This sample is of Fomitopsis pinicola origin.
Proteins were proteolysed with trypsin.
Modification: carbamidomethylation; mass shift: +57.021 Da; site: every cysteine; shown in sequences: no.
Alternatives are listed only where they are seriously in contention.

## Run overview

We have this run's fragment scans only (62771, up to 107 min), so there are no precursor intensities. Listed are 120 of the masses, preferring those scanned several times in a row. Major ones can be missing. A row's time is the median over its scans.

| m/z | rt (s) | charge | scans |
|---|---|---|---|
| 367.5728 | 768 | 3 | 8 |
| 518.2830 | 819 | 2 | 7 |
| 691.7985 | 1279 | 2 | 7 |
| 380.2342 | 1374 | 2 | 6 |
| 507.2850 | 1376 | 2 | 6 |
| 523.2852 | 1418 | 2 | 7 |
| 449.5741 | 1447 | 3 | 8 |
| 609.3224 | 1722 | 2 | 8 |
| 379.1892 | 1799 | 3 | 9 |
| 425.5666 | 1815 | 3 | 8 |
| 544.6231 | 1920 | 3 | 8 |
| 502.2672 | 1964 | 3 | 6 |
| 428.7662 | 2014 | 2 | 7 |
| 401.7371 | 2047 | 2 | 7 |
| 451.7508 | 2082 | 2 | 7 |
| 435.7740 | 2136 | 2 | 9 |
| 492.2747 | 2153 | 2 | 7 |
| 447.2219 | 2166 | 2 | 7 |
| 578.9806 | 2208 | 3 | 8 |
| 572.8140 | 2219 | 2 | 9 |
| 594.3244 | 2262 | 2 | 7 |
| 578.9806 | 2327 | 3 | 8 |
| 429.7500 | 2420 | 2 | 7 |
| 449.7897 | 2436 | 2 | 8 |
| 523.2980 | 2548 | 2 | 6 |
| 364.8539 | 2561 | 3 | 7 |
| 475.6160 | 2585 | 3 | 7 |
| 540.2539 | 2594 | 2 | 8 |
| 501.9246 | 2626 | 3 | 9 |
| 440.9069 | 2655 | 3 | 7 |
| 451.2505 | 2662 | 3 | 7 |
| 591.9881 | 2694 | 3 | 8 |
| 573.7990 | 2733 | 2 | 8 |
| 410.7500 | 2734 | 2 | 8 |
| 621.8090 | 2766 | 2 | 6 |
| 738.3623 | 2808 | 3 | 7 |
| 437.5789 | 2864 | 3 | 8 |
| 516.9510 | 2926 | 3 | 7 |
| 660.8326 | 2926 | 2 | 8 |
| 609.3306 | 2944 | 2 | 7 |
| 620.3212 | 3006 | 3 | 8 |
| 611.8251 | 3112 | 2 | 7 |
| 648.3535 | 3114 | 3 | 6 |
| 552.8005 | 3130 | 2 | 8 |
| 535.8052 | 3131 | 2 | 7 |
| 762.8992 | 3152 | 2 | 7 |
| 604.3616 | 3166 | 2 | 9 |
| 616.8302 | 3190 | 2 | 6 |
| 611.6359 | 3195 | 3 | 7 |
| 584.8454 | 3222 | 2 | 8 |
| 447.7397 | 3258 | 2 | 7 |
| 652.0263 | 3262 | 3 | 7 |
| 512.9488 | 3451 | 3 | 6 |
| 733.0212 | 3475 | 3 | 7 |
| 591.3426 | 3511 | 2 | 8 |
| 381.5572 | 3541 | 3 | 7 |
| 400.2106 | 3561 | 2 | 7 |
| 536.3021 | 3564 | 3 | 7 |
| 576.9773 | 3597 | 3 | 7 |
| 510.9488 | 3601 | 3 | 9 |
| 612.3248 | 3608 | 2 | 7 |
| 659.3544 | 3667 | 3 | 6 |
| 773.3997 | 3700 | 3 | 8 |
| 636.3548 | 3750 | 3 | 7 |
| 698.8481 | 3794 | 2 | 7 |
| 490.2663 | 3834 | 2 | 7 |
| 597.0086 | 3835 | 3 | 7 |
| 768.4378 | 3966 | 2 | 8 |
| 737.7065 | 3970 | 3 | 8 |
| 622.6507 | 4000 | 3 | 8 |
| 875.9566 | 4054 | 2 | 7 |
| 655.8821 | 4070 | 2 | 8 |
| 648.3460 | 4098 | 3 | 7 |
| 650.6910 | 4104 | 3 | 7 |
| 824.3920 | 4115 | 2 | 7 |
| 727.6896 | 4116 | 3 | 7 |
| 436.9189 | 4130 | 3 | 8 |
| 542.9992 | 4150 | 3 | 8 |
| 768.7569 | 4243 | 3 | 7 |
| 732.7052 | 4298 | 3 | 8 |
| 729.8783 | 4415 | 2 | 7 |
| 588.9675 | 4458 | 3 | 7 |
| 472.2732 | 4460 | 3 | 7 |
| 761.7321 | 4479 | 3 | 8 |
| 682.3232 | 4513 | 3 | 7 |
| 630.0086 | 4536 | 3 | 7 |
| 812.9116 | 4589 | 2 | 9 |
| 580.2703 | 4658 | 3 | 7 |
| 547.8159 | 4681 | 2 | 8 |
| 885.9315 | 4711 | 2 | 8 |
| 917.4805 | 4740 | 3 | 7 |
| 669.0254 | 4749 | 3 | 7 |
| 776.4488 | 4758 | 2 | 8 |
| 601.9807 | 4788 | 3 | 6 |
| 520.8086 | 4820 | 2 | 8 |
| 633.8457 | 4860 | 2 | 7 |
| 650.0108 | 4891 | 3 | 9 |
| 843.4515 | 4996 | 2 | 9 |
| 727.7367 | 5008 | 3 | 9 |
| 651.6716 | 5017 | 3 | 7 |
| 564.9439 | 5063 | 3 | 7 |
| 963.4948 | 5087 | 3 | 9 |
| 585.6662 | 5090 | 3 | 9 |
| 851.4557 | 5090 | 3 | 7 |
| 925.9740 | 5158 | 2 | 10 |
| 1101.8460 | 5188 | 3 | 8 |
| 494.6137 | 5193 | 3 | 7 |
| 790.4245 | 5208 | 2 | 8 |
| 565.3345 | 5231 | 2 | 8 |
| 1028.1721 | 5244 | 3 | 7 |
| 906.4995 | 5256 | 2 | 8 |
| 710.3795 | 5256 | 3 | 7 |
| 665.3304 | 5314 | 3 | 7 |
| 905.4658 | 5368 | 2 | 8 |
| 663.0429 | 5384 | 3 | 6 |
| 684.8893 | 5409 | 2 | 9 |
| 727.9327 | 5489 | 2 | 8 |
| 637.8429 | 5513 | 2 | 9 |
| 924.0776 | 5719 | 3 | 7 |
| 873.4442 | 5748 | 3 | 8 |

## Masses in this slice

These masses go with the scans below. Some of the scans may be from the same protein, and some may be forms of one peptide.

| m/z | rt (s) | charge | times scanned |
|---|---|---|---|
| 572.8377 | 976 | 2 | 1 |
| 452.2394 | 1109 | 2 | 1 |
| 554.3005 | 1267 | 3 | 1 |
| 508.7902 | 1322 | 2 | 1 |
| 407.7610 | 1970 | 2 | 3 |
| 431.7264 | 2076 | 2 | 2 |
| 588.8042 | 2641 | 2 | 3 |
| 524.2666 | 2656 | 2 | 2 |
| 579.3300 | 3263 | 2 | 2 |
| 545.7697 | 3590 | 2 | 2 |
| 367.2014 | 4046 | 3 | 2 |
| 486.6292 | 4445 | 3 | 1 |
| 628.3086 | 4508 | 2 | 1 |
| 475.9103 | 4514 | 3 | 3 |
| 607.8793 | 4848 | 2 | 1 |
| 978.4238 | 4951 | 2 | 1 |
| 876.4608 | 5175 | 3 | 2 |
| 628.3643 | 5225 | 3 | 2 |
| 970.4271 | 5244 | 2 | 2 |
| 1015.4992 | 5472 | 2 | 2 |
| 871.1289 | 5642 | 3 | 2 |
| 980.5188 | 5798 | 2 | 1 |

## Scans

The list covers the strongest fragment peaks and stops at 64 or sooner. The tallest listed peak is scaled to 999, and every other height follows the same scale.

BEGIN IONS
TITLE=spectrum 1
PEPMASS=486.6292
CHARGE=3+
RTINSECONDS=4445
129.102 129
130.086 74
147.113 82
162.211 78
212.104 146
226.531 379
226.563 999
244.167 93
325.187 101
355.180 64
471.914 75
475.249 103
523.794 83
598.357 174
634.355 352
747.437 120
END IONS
Fragment assignments: 147.113 = y1 +K, 634.355 = y5, 747.437 = y6 +L, 598.357 = b5, 129.102 = y1-18, 130.086 = y1-17, 325.187 = int LPN
ID: DKLQIILPNLYK 0.90

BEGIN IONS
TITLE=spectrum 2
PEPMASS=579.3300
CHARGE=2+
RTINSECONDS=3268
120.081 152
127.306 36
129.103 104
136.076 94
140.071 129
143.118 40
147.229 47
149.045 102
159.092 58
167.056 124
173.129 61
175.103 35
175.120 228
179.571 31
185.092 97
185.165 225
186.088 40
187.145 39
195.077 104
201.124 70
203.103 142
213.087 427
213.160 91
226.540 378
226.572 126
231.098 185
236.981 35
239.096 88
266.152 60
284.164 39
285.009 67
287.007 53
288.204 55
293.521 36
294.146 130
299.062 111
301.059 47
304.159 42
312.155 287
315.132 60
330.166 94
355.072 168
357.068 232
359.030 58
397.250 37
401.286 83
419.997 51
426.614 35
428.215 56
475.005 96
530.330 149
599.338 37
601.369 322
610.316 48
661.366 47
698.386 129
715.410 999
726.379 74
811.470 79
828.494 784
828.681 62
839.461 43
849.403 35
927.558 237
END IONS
Fragment assignments: 175.120 = y1 +R, 288.204 = y2 +I, 401.286 = y3 +L, 530.330 = y4 +E, 601.369 = y5 +A, 715.410 = y6 +N, 828.494 = y7 +I, 927.558 = y8 +V, 231.098 = b2 +ET, 330.166 = b3 +V, 698.386 = y6-17, 811.470 = y7-17, 213.087 = b2-18, 312.155 = b3-18, 610.316 = b6-18, 203.103 = a2, 173.129 = int TV-28, 185.165 = int VI-28, 186.088 = int NA, 201.124 = int TV, 213.160 = int VI, 315.132 = int NAE, 428.215 = int INAE
ID: ETVINAELIR 0.99

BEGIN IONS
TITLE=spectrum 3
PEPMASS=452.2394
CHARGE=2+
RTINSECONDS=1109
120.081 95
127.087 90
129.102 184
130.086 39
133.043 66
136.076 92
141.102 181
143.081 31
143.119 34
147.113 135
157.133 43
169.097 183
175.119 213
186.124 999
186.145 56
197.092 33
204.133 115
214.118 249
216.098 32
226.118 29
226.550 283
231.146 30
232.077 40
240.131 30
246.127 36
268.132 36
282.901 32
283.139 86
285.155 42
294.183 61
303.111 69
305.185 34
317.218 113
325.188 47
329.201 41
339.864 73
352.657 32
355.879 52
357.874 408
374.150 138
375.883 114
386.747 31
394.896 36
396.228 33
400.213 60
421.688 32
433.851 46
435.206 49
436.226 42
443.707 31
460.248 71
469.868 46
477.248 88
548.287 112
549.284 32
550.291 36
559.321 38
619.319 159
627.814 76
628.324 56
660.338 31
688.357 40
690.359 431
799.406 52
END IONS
Fragment assignments: 147.113 = y1 +K, 204.133 = y2 +G, 317.218 = y3 +L, 477.248 = y4 +C, 548.287 = y5 +A, 619.319 = y6 +A, 690.359 = y7 +A, 214.118 = b2 +NV, 285.155 = b3 +A, 129.102 = y1-18, 130.086 = y1-17, 197.092 = b2-17, 268.132 = b3-17, 186.124 = a2, 143.081 = int AA, 303.111 = int AAC, 374.150 = int AAAC, 133.043 = Imm-C(cam)
ID: NVAAACLGK 0.50; or NVAAACIGK 0.50
The I/L forms fit the peaks equally well.

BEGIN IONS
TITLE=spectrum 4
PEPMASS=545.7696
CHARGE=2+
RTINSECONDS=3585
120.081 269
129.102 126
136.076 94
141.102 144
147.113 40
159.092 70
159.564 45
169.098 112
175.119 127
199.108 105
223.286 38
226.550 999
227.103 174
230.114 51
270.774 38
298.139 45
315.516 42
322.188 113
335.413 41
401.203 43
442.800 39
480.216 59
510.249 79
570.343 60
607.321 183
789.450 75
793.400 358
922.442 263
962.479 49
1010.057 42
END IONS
Fragment assignments: 175.119 = y1 +R, 322.188 = y2 +F, 607.321 = y5 +GVE, 793.400 = y6 +W, 922.442 = y7 +E, 510.249 = y8^2+ +P, 169.098 = b2 +AP, 298.139 = b3 +E, 141.102 = a2, 199.108 = int PE-28, 227.103 = int PE, 120.081 = Imm-F, 159.092 = Imm-W
ID: APEWGVEFR 0.99

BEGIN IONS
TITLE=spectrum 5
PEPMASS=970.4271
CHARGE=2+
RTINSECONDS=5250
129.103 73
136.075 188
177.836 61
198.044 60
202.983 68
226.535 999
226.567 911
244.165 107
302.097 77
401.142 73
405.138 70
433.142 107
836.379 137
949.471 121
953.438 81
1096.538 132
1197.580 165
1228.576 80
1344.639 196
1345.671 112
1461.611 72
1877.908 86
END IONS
Fragment assignments: 244.165 = y2 +PK, 836.379 = y7, 949.471 = y8 +L, 1096.538 = y9 +F, 1197.580 = y10 +T, 1344.639 = y11 +F, 433.142 = b4, 129.103 = y1-18, 302.097 = int GDE, 136.075 = Imm-Y
ID: MGDEYFTFLTECTTPK 0.90

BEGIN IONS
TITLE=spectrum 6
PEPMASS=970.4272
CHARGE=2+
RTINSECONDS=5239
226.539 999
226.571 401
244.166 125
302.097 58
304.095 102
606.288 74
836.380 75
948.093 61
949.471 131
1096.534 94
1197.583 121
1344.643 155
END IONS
The same precursor as scan 5 and at about the same time. The peaks in common include scan 5's y2, y7, y8, y9, y10 and y11.
Fragment assignments: 244.166 = y2 +PK, 606.288 = y5 +CTT, 836.380 = y7 +TE, 949.471 = y8 +L, 1096.534 = y9 +F, 1197.583 = y10 +T, 1344.643 = y11 +F, 304.095 = b3 +MGD, 302.097 = int GDE
ID: MGDEYFTFLTECTTPK 0.99

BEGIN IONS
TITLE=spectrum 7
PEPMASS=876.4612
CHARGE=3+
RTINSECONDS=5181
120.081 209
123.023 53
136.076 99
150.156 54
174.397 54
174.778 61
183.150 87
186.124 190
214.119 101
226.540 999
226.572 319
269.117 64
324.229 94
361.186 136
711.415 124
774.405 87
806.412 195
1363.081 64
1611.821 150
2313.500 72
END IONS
Fragment assignments: 711.415 = y7, 1611.821 = y17, 806.412 = y17^2+, 214.119 = b2 +NV, 361.186 = b3 +F, 186.124 = a2, 324.229 = int PIL, 120.081 = Imm-F
ID: NVFFNPILAPGGGATEM(ox)AISVGLHAK 0.60; or anything else 0.40

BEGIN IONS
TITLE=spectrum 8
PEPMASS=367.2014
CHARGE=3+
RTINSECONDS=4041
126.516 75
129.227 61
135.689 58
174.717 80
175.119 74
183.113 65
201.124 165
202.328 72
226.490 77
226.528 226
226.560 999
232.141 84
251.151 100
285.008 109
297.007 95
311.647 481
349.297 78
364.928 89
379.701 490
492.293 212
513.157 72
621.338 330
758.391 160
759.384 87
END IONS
Fragment assignments: 175.119 = y1 +R, 232.141 = y2 +G, 492.293 = y4 +FL, 621.338 = y5 +E, 758.391 = y6 +H, 379.701 = y6^2+, 201.124 = a2
ID: LDLHEFLGR 0.99

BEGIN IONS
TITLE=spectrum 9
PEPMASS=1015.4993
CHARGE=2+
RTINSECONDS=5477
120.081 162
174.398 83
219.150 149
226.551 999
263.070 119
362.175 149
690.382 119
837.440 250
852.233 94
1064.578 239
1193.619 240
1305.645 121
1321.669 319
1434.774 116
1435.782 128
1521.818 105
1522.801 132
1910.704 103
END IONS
Fragment assignments: 690.382 = y6, 837.440 = y7 +F, 1064.578 = y9 +NI, 1193.619 = y10 +E, 1321.669 = y11 +Q, 1434.774 = y12 +L, 1521.818 = y13 +S, 362.175 = b3 +FVD, 219.150 = a2, 263.070 = int DM(ox), 120.081 = Imm-F, 1435.782 = y12 13C
ID: FVDM(ox)SLQENIFSSVIER 0.99

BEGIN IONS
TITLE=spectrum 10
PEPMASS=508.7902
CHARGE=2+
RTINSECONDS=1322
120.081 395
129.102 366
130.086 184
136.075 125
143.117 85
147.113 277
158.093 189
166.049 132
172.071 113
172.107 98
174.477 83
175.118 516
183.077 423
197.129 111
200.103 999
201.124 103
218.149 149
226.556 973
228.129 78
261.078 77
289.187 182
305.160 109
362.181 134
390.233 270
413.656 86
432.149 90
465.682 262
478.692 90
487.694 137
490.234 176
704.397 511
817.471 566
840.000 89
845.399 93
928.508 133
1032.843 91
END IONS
Fragment assignments: 147.113 = y1 +K, 218.149 = y2 +A, 289.187 = y3 +A, 390.233 = y4 +T, 704.397 = y7 +SNI, 817.471 = y8 +I, 200.103 = b2 +AQ, 129.102 = y1-18, 130.086 = y1-17, 201.124 = y2-17, 928.508 = y9-17, 183.077 = b2-17, 172.107 = a2
ID: AQISNITAAK 0.99

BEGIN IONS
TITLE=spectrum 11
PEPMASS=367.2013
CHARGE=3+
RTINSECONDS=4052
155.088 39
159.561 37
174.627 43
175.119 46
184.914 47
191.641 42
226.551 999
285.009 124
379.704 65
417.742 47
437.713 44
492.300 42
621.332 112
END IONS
The same precursor as scan 8 and at about the same time. The peaks in common include scan 8's y1, y4, y5 and y6^2+.
Fragment assignments: 175.119 = y1 +R, 492.300 = y4 +FLG, 621.332 = y5 +E, 379.704 = y6^2+ +H
ID: LDLHEFLGR 0.99

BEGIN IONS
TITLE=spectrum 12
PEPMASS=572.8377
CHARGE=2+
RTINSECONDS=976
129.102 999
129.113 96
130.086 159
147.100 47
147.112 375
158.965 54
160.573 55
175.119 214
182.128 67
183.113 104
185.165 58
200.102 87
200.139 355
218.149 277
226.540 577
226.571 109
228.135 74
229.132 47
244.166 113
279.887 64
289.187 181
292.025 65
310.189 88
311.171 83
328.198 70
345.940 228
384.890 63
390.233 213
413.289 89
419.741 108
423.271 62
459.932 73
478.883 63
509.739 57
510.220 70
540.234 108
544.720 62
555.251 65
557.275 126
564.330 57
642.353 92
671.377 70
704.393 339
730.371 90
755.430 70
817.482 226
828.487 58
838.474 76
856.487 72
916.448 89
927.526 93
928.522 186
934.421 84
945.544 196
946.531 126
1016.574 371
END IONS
Compared with scan 10, this peptide measures about 128.10 Da heavier. The peaks in common include that scan's y1, y2, y3, y4, y7 and y8. Shifted by that mass: scan 10's b2 to 328.198 (b3 here).
Fragment assignments: 147.112 = y1 +K, 218.149 = y2 +A, 289.187 = y3 +A, 390.233 = y4 +T, 704.393 = y7 +SNI, 817.482 = y8 +I, 945.544 = y9 +Q, 1016.574 = y10 +A, 200.139 = b2 +KA, 328.198 = b3 +Q, 642.353 = b6 +ISN, 755.430 = b7 +I, 856.487 = b8 +T, 927.526 = b9 +A, 129.102 = y1-18, 130.086 = y1-17, 182.128 = b2-18, 183.113 = b2-17, 310.189 = b3-18, 311.171 = b3-17, 423.271 = b4-18, 838.474 = b8-18, 419.741 = b8-18^2+, 828.487 = a8, 564.330 = prec-17^2+, 200.102 = int AQ, 228.135 = int NI
ID: KAQISNITAAK 0.99

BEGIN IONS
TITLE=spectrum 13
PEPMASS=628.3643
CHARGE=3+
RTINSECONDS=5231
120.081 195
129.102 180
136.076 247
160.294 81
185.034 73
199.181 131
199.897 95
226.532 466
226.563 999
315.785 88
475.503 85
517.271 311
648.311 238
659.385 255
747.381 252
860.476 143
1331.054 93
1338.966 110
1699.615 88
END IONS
Fragment assignments: 517.271 = y5, 648.311 = y6 +M, 747.381 = y7 +V, 860.476 = y8 +L
ID: AKPSQVVLSLLVMGEVGR 0.60; or anything else 0.40

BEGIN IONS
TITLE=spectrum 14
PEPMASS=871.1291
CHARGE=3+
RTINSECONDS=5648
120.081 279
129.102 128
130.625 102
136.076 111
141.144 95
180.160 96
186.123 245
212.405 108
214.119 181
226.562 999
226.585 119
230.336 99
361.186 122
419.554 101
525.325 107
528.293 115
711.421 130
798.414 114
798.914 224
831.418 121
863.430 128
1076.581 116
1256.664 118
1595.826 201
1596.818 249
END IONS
Fragment assignments: 525.325 = y5, 711.421 = y7 +SV, 1256.664 = y12, 1595.826 = y17, 798.414 = y17^2+, 214.119 = b2 +NV, 361.186 = b3 +F, 129.102 = y1-18, 186.123 = a2, 120.081 = Imm-F, 1596.818 = y17 13C
ID: NVFFNPILAPGGGATEMAISVGLHAK 0.60; or anything else 0.40

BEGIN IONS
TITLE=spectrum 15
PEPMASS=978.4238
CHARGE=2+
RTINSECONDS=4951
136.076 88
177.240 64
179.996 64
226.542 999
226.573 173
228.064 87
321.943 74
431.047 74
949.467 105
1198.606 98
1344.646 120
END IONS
Fragment assignments: 949.467 = y8, 1344.646 = y11 +FTF, 136.076 = Imm-Y
ID: M(ox)GDEYFTFLTECTTPK 0.60; or anything else 0.40

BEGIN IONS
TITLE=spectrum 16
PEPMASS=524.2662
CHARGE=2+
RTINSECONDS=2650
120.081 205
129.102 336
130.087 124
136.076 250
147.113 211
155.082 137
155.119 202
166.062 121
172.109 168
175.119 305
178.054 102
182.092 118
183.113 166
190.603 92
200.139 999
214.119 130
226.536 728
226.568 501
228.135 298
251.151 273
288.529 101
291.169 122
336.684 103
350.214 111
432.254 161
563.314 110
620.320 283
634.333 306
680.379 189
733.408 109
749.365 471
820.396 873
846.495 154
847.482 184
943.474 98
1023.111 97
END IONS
Fragment assignments: 175.119 = y1 +R, 432.254 = y4 +SVA, 634.333 = y6 +AM, 749.365 = y7 +D, 820.396 = y8 +A, 228.135 = b2 +NL, 200.139 = a2
ID: NLADAMSVAR 0.99

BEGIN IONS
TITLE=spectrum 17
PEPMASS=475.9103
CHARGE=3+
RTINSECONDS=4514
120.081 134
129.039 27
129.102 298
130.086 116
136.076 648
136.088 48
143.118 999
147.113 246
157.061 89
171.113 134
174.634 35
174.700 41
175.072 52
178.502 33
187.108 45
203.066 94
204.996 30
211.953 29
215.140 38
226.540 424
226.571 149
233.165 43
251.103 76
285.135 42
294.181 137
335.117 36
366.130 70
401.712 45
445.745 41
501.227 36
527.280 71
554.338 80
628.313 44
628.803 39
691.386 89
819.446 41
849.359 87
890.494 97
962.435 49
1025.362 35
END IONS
Fragment assignments: 147.113 = y1 +K, 294.181 = y2 +F, 554.338 = y4 +FL, 691.386 = y5 +H, 819.446 = y6 +Q, 890.494 = y7 +A, 445.745 = y7^2+, 527.280 = y8^2+ +Y, 628.313 = y10^2+ +SD, 171.113 = b2 +GI, 129.102 = y1-18, 130.086 = y1-17, 401.712 = y6-17^2+, 501.227 = b9-18^2+, 143.118 = a2, 175.072 = int SD-28, 203.066 = int SD, 285.135 = int HF, 366.130 = int SDY, 120.081 = Imm-F, 136.076 = Imm-Y
ID: GISDYAQHFLFK 0.50; or GLSDYAQHFLFK 0.50
The I/L forms fit the peaks equally well.

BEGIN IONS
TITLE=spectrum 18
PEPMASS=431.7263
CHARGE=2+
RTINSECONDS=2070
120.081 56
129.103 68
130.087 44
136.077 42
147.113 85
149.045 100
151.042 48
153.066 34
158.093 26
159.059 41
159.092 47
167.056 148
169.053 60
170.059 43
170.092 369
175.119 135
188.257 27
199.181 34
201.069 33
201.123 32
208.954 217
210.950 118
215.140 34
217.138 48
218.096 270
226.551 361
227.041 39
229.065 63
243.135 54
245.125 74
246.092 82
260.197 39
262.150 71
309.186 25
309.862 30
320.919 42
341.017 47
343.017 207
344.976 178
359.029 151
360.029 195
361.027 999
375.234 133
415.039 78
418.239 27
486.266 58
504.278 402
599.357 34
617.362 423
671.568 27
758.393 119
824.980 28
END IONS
Fragment assignments: 175.119 = y1 +R, 262.150 = y2 +S, 375.234 = y3 +L, 504.278 = y4 +E, 617.362 = y5 +I, 309.186 = y5^2+, 246.092 = b2 +NM, 158.093 = y1-17, 245.125 = y2-17, 486.266 = y4-18, 599.357 = y5-18, 229.065 = b2-17, 218.096 = a2
ID: NMIELSR 0.99

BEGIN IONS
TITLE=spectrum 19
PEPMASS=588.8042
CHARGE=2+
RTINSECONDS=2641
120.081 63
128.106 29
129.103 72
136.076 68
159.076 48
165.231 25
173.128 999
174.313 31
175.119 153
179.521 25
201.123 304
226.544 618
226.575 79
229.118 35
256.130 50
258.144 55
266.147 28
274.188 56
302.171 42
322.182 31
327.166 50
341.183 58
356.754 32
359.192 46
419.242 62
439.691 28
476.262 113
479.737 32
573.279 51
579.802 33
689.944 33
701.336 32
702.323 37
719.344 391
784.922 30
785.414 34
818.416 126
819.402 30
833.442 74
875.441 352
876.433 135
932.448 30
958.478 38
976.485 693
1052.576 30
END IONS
Fragment assignments: 175.119 = y1 +R, 419.242 = y3 +PF, 476.262 = y4 +G, 719.344 = y6 +EN, 818.416 = y7 +V, 875.441 = y8 +G, 976.485 = y9 +T, 201.123 = b2 +SI, 302.171 = b3 +T, 359.192 = b4 +G, 573.279 = y5-17, 702.323 = y6-17, 958.478 = y9-18, 479.737 = y9-18^2+, 341.183 = b4-18, 173.128 = a2, 579.802 = prec-18^2+, 159.076 = int TG, 229.118 = int VE, 258.144 = int TGV, 120.081 = Imm-F
ID: SITGVENGPFR 0.99

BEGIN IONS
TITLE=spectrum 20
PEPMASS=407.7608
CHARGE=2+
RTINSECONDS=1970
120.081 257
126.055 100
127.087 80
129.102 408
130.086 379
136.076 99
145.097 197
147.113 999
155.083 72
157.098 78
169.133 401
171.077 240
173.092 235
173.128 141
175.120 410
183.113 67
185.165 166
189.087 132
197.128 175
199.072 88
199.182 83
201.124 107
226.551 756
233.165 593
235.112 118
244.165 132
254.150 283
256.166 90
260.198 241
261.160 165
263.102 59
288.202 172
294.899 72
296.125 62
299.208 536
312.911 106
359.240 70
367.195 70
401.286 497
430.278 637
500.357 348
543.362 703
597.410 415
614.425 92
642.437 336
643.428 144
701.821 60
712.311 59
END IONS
Fragment assignments: 175.120 = y1 +R, 288.202 = y2 +I, 359.240 = y3 +A, 430.278 = y4 +A, 543.362 = y5 +I, 642.437 = y6 +V, 173.092 = b2 +AT, 155.083 = b2-18, 254.150 = b3-18, 145.097 = a2, 244.165 = a3, 256.166 = int IAA
ID: ATVIAAIR 0.99

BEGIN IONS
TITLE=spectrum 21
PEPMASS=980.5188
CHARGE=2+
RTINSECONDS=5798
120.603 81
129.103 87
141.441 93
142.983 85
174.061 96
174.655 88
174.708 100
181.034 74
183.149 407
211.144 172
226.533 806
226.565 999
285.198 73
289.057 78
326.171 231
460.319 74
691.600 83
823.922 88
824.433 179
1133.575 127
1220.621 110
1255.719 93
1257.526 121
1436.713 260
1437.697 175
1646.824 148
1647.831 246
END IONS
Fragment assignments: 460.319 = y4, 1133.575 = y10, 1220.621 = y11 +S, 1436.713 = y13 +DT, 1646.824 = y15 +PI, 823.922 = y15^2+, 129.103 = y1-18, 1647.831 = y15 13C
ID: ISIPIDTSDDAQMLSLIK 0.90

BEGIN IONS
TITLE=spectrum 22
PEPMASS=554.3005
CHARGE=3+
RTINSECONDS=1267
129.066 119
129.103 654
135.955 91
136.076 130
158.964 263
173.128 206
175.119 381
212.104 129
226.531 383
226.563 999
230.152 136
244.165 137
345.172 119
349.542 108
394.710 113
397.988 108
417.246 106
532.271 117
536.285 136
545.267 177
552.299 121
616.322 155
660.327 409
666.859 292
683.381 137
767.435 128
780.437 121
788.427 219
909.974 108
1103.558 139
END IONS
Fragment assignments: 175.119 = y1 +R, 417.246 = y3 +LE, 532.271 = y4 +D, 660.327 = y5 +Q, 788.427 = y6 +K, 1103.558 = y9 +DTV, 666.859 = y11^2+ +TK, 129.066 = b2 +GA, 212.104 = b3-18
ID: GATVTKDTVKQDLER 0.99

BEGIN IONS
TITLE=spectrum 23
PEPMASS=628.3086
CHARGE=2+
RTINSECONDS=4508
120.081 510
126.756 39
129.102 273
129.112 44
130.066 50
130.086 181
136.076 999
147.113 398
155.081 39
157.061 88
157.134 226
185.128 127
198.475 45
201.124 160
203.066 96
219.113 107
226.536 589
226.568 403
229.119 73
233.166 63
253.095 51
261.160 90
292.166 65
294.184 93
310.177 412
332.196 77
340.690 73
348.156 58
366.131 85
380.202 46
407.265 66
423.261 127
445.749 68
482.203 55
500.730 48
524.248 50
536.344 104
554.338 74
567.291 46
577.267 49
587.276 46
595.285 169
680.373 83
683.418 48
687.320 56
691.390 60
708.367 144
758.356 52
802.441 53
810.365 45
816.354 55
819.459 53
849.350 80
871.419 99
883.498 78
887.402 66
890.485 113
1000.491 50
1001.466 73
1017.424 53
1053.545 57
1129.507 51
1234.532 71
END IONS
Fragment assignments: 147.113 = y1 +K, 294.184 = y2 +F, 407.265 = y3 +L, 554.338 = y4 +F, 691.390 = y5 +H, 819.459 = y6 +Q, 890.485 = y7 +A, 445.749 = y7^2+, 1053.545 = y8 +Y, 203.066 = b2 +SD, 366.131 = b3 +Y, 849.350 = b7, 129.102 = y1-18, 130.086 = y1-17, 120.081 = Imm-F, 136.076 = Imm-Y
ID: SDYAQHFLFK 0.99

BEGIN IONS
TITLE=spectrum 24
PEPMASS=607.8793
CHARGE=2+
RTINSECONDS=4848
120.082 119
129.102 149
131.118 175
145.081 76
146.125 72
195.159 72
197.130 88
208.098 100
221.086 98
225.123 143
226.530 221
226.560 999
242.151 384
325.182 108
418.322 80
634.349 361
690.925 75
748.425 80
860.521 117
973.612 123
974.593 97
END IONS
Fragment assignments: 634.349 = y5, 860.521 = y7 +IL, 973.612 = y8 +I, 242.151 = b2 +LQ, 129.102 = y1-18, 225.123 = b2-17
ID: LQIILPNLYK 0.90

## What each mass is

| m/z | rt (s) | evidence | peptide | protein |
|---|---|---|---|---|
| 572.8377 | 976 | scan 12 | KAQISNITAAK | T-complex protein 1 subunit gamma (S8E3P8) |
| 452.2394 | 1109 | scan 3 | NVAAACLGK (I or L uncertain) | TATA-binding protein interacting (TIP20) domain-containing protein (S8FI96) |
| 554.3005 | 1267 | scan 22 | GATVTKDTVKQDLER | TATA-binding protein interacting (TIP20) domain-containing protein (S8FI96) |
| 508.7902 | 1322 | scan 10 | AQISNITAAK | T-complex protein 1 subunit gamma (S8E3P8) |
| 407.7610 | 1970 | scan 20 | ATVIAAIR | TATA-binding protein interacting (TIP20) domain-containing protein (S8FI96) |
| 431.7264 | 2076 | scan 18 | NMIELSR | T-complex protein 1 subunit gamma (S8E3P8) |
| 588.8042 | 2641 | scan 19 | SITGVENGPFR | T-complex protein 1 subunit gamma (S8E3P8) |
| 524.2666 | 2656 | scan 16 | NLADAMSVAR | T-complex protein 1 subunit gamma (S8E3P8) |
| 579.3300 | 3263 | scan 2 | ETVINAELIR | TATA-binding protein interacting (TIP20) domain-containing protein (S8FI96) |
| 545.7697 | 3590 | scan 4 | APEWGVEFR | TATA-binding protein interacting (TIP20) domain-containing protein (S8FI96) |
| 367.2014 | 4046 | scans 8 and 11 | LDLHEFLGR | TATA-binding protein interacting (TIP20) domain-containing protein (S8FI96) |
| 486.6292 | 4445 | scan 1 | DKLQIILPNLYK | TATA-binding protein interacting (TIP20) domain-containing protein (S8FI96) |
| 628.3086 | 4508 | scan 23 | SDYAQHFLFK | T-complex protein 1 subunit gamma (S8E3P8) |
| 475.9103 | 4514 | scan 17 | GISDYAQHFLFK (I or L uncertain) | T-complex protein 1 subunit gamma (S8E3P8) |
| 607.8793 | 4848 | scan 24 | LQIILPNLYK | TATA-binding protein interacting (TIP20) domain-containing protein (S8FI96) |
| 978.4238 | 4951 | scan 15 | M(ox)GDEYFTFLTECTTPK (uncertain) | T-complex protein 1 subunit gamma (S8E3P8), if the peptide is right |
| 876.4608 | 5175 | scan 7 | NVFFNPILAPGGGATEM(ox)AISVGLHAK (uncertain) | T-complex protein 1 subunit gamma (S8E3P8), if the peptide is right |
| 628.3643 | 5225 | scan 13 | AKPSQVVLSLLVMGEVGR (uncertain) | TATA-binding protein interacting (TIP20) domain-containing protein (S8FI96), if the peptide is right |
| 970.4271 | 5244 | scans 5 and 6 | MGDEYFTFLTECTTPK | T-complex protein 1 subunit gamma (S8E3P8) |
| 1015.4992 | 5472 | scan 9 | FVDM(ox)SLQENIFSSVIER | TATA-binding protein interacting (TIP20) domain-containing protein (S8FI96) |
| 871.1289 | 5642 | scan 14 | NVFFNPILAPGGGATEMAISVGLHAK (uncertain) | T-complex protein 1 subunit gamma (S8E3P8), if the peptide is right |
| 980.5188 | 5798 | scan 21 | ISIPIDTSDDAQMLSLIK | T-complex protein 1 subunit gamma (S8E3P8) |

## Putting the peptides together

- Scans 1, 2, 3, 4, 8, 9, 11, 20, 22 and 24: 9 peptides of TATA-binding protein interacting (TIP20) domain-containing protein (FOMPIDRAFT_1061571, S8FI96, Fomitopsis schrenkii). These scans cover residues 849-865, 950-958, 984-991, 1044-1065, 1101-1109, 1157-1171 and 1208-1216 of its 1221 residues. Scan 13 may belong here too.
- Scans 5, 6, 10, 12, 16, 17, 18, 19, 21 and 23: 9 peptides of T-complex protein 1 subunit gamma (FOMPIDRAFT_1024271, S8E3P8, Fomitopsis schrenkii). These scans cover residues 23-33, 81-87, 142-159, 297-308, 357-372, 392-401 and 430-440 of its 546 residues. Scans 7, 14 and 15 may belong here too.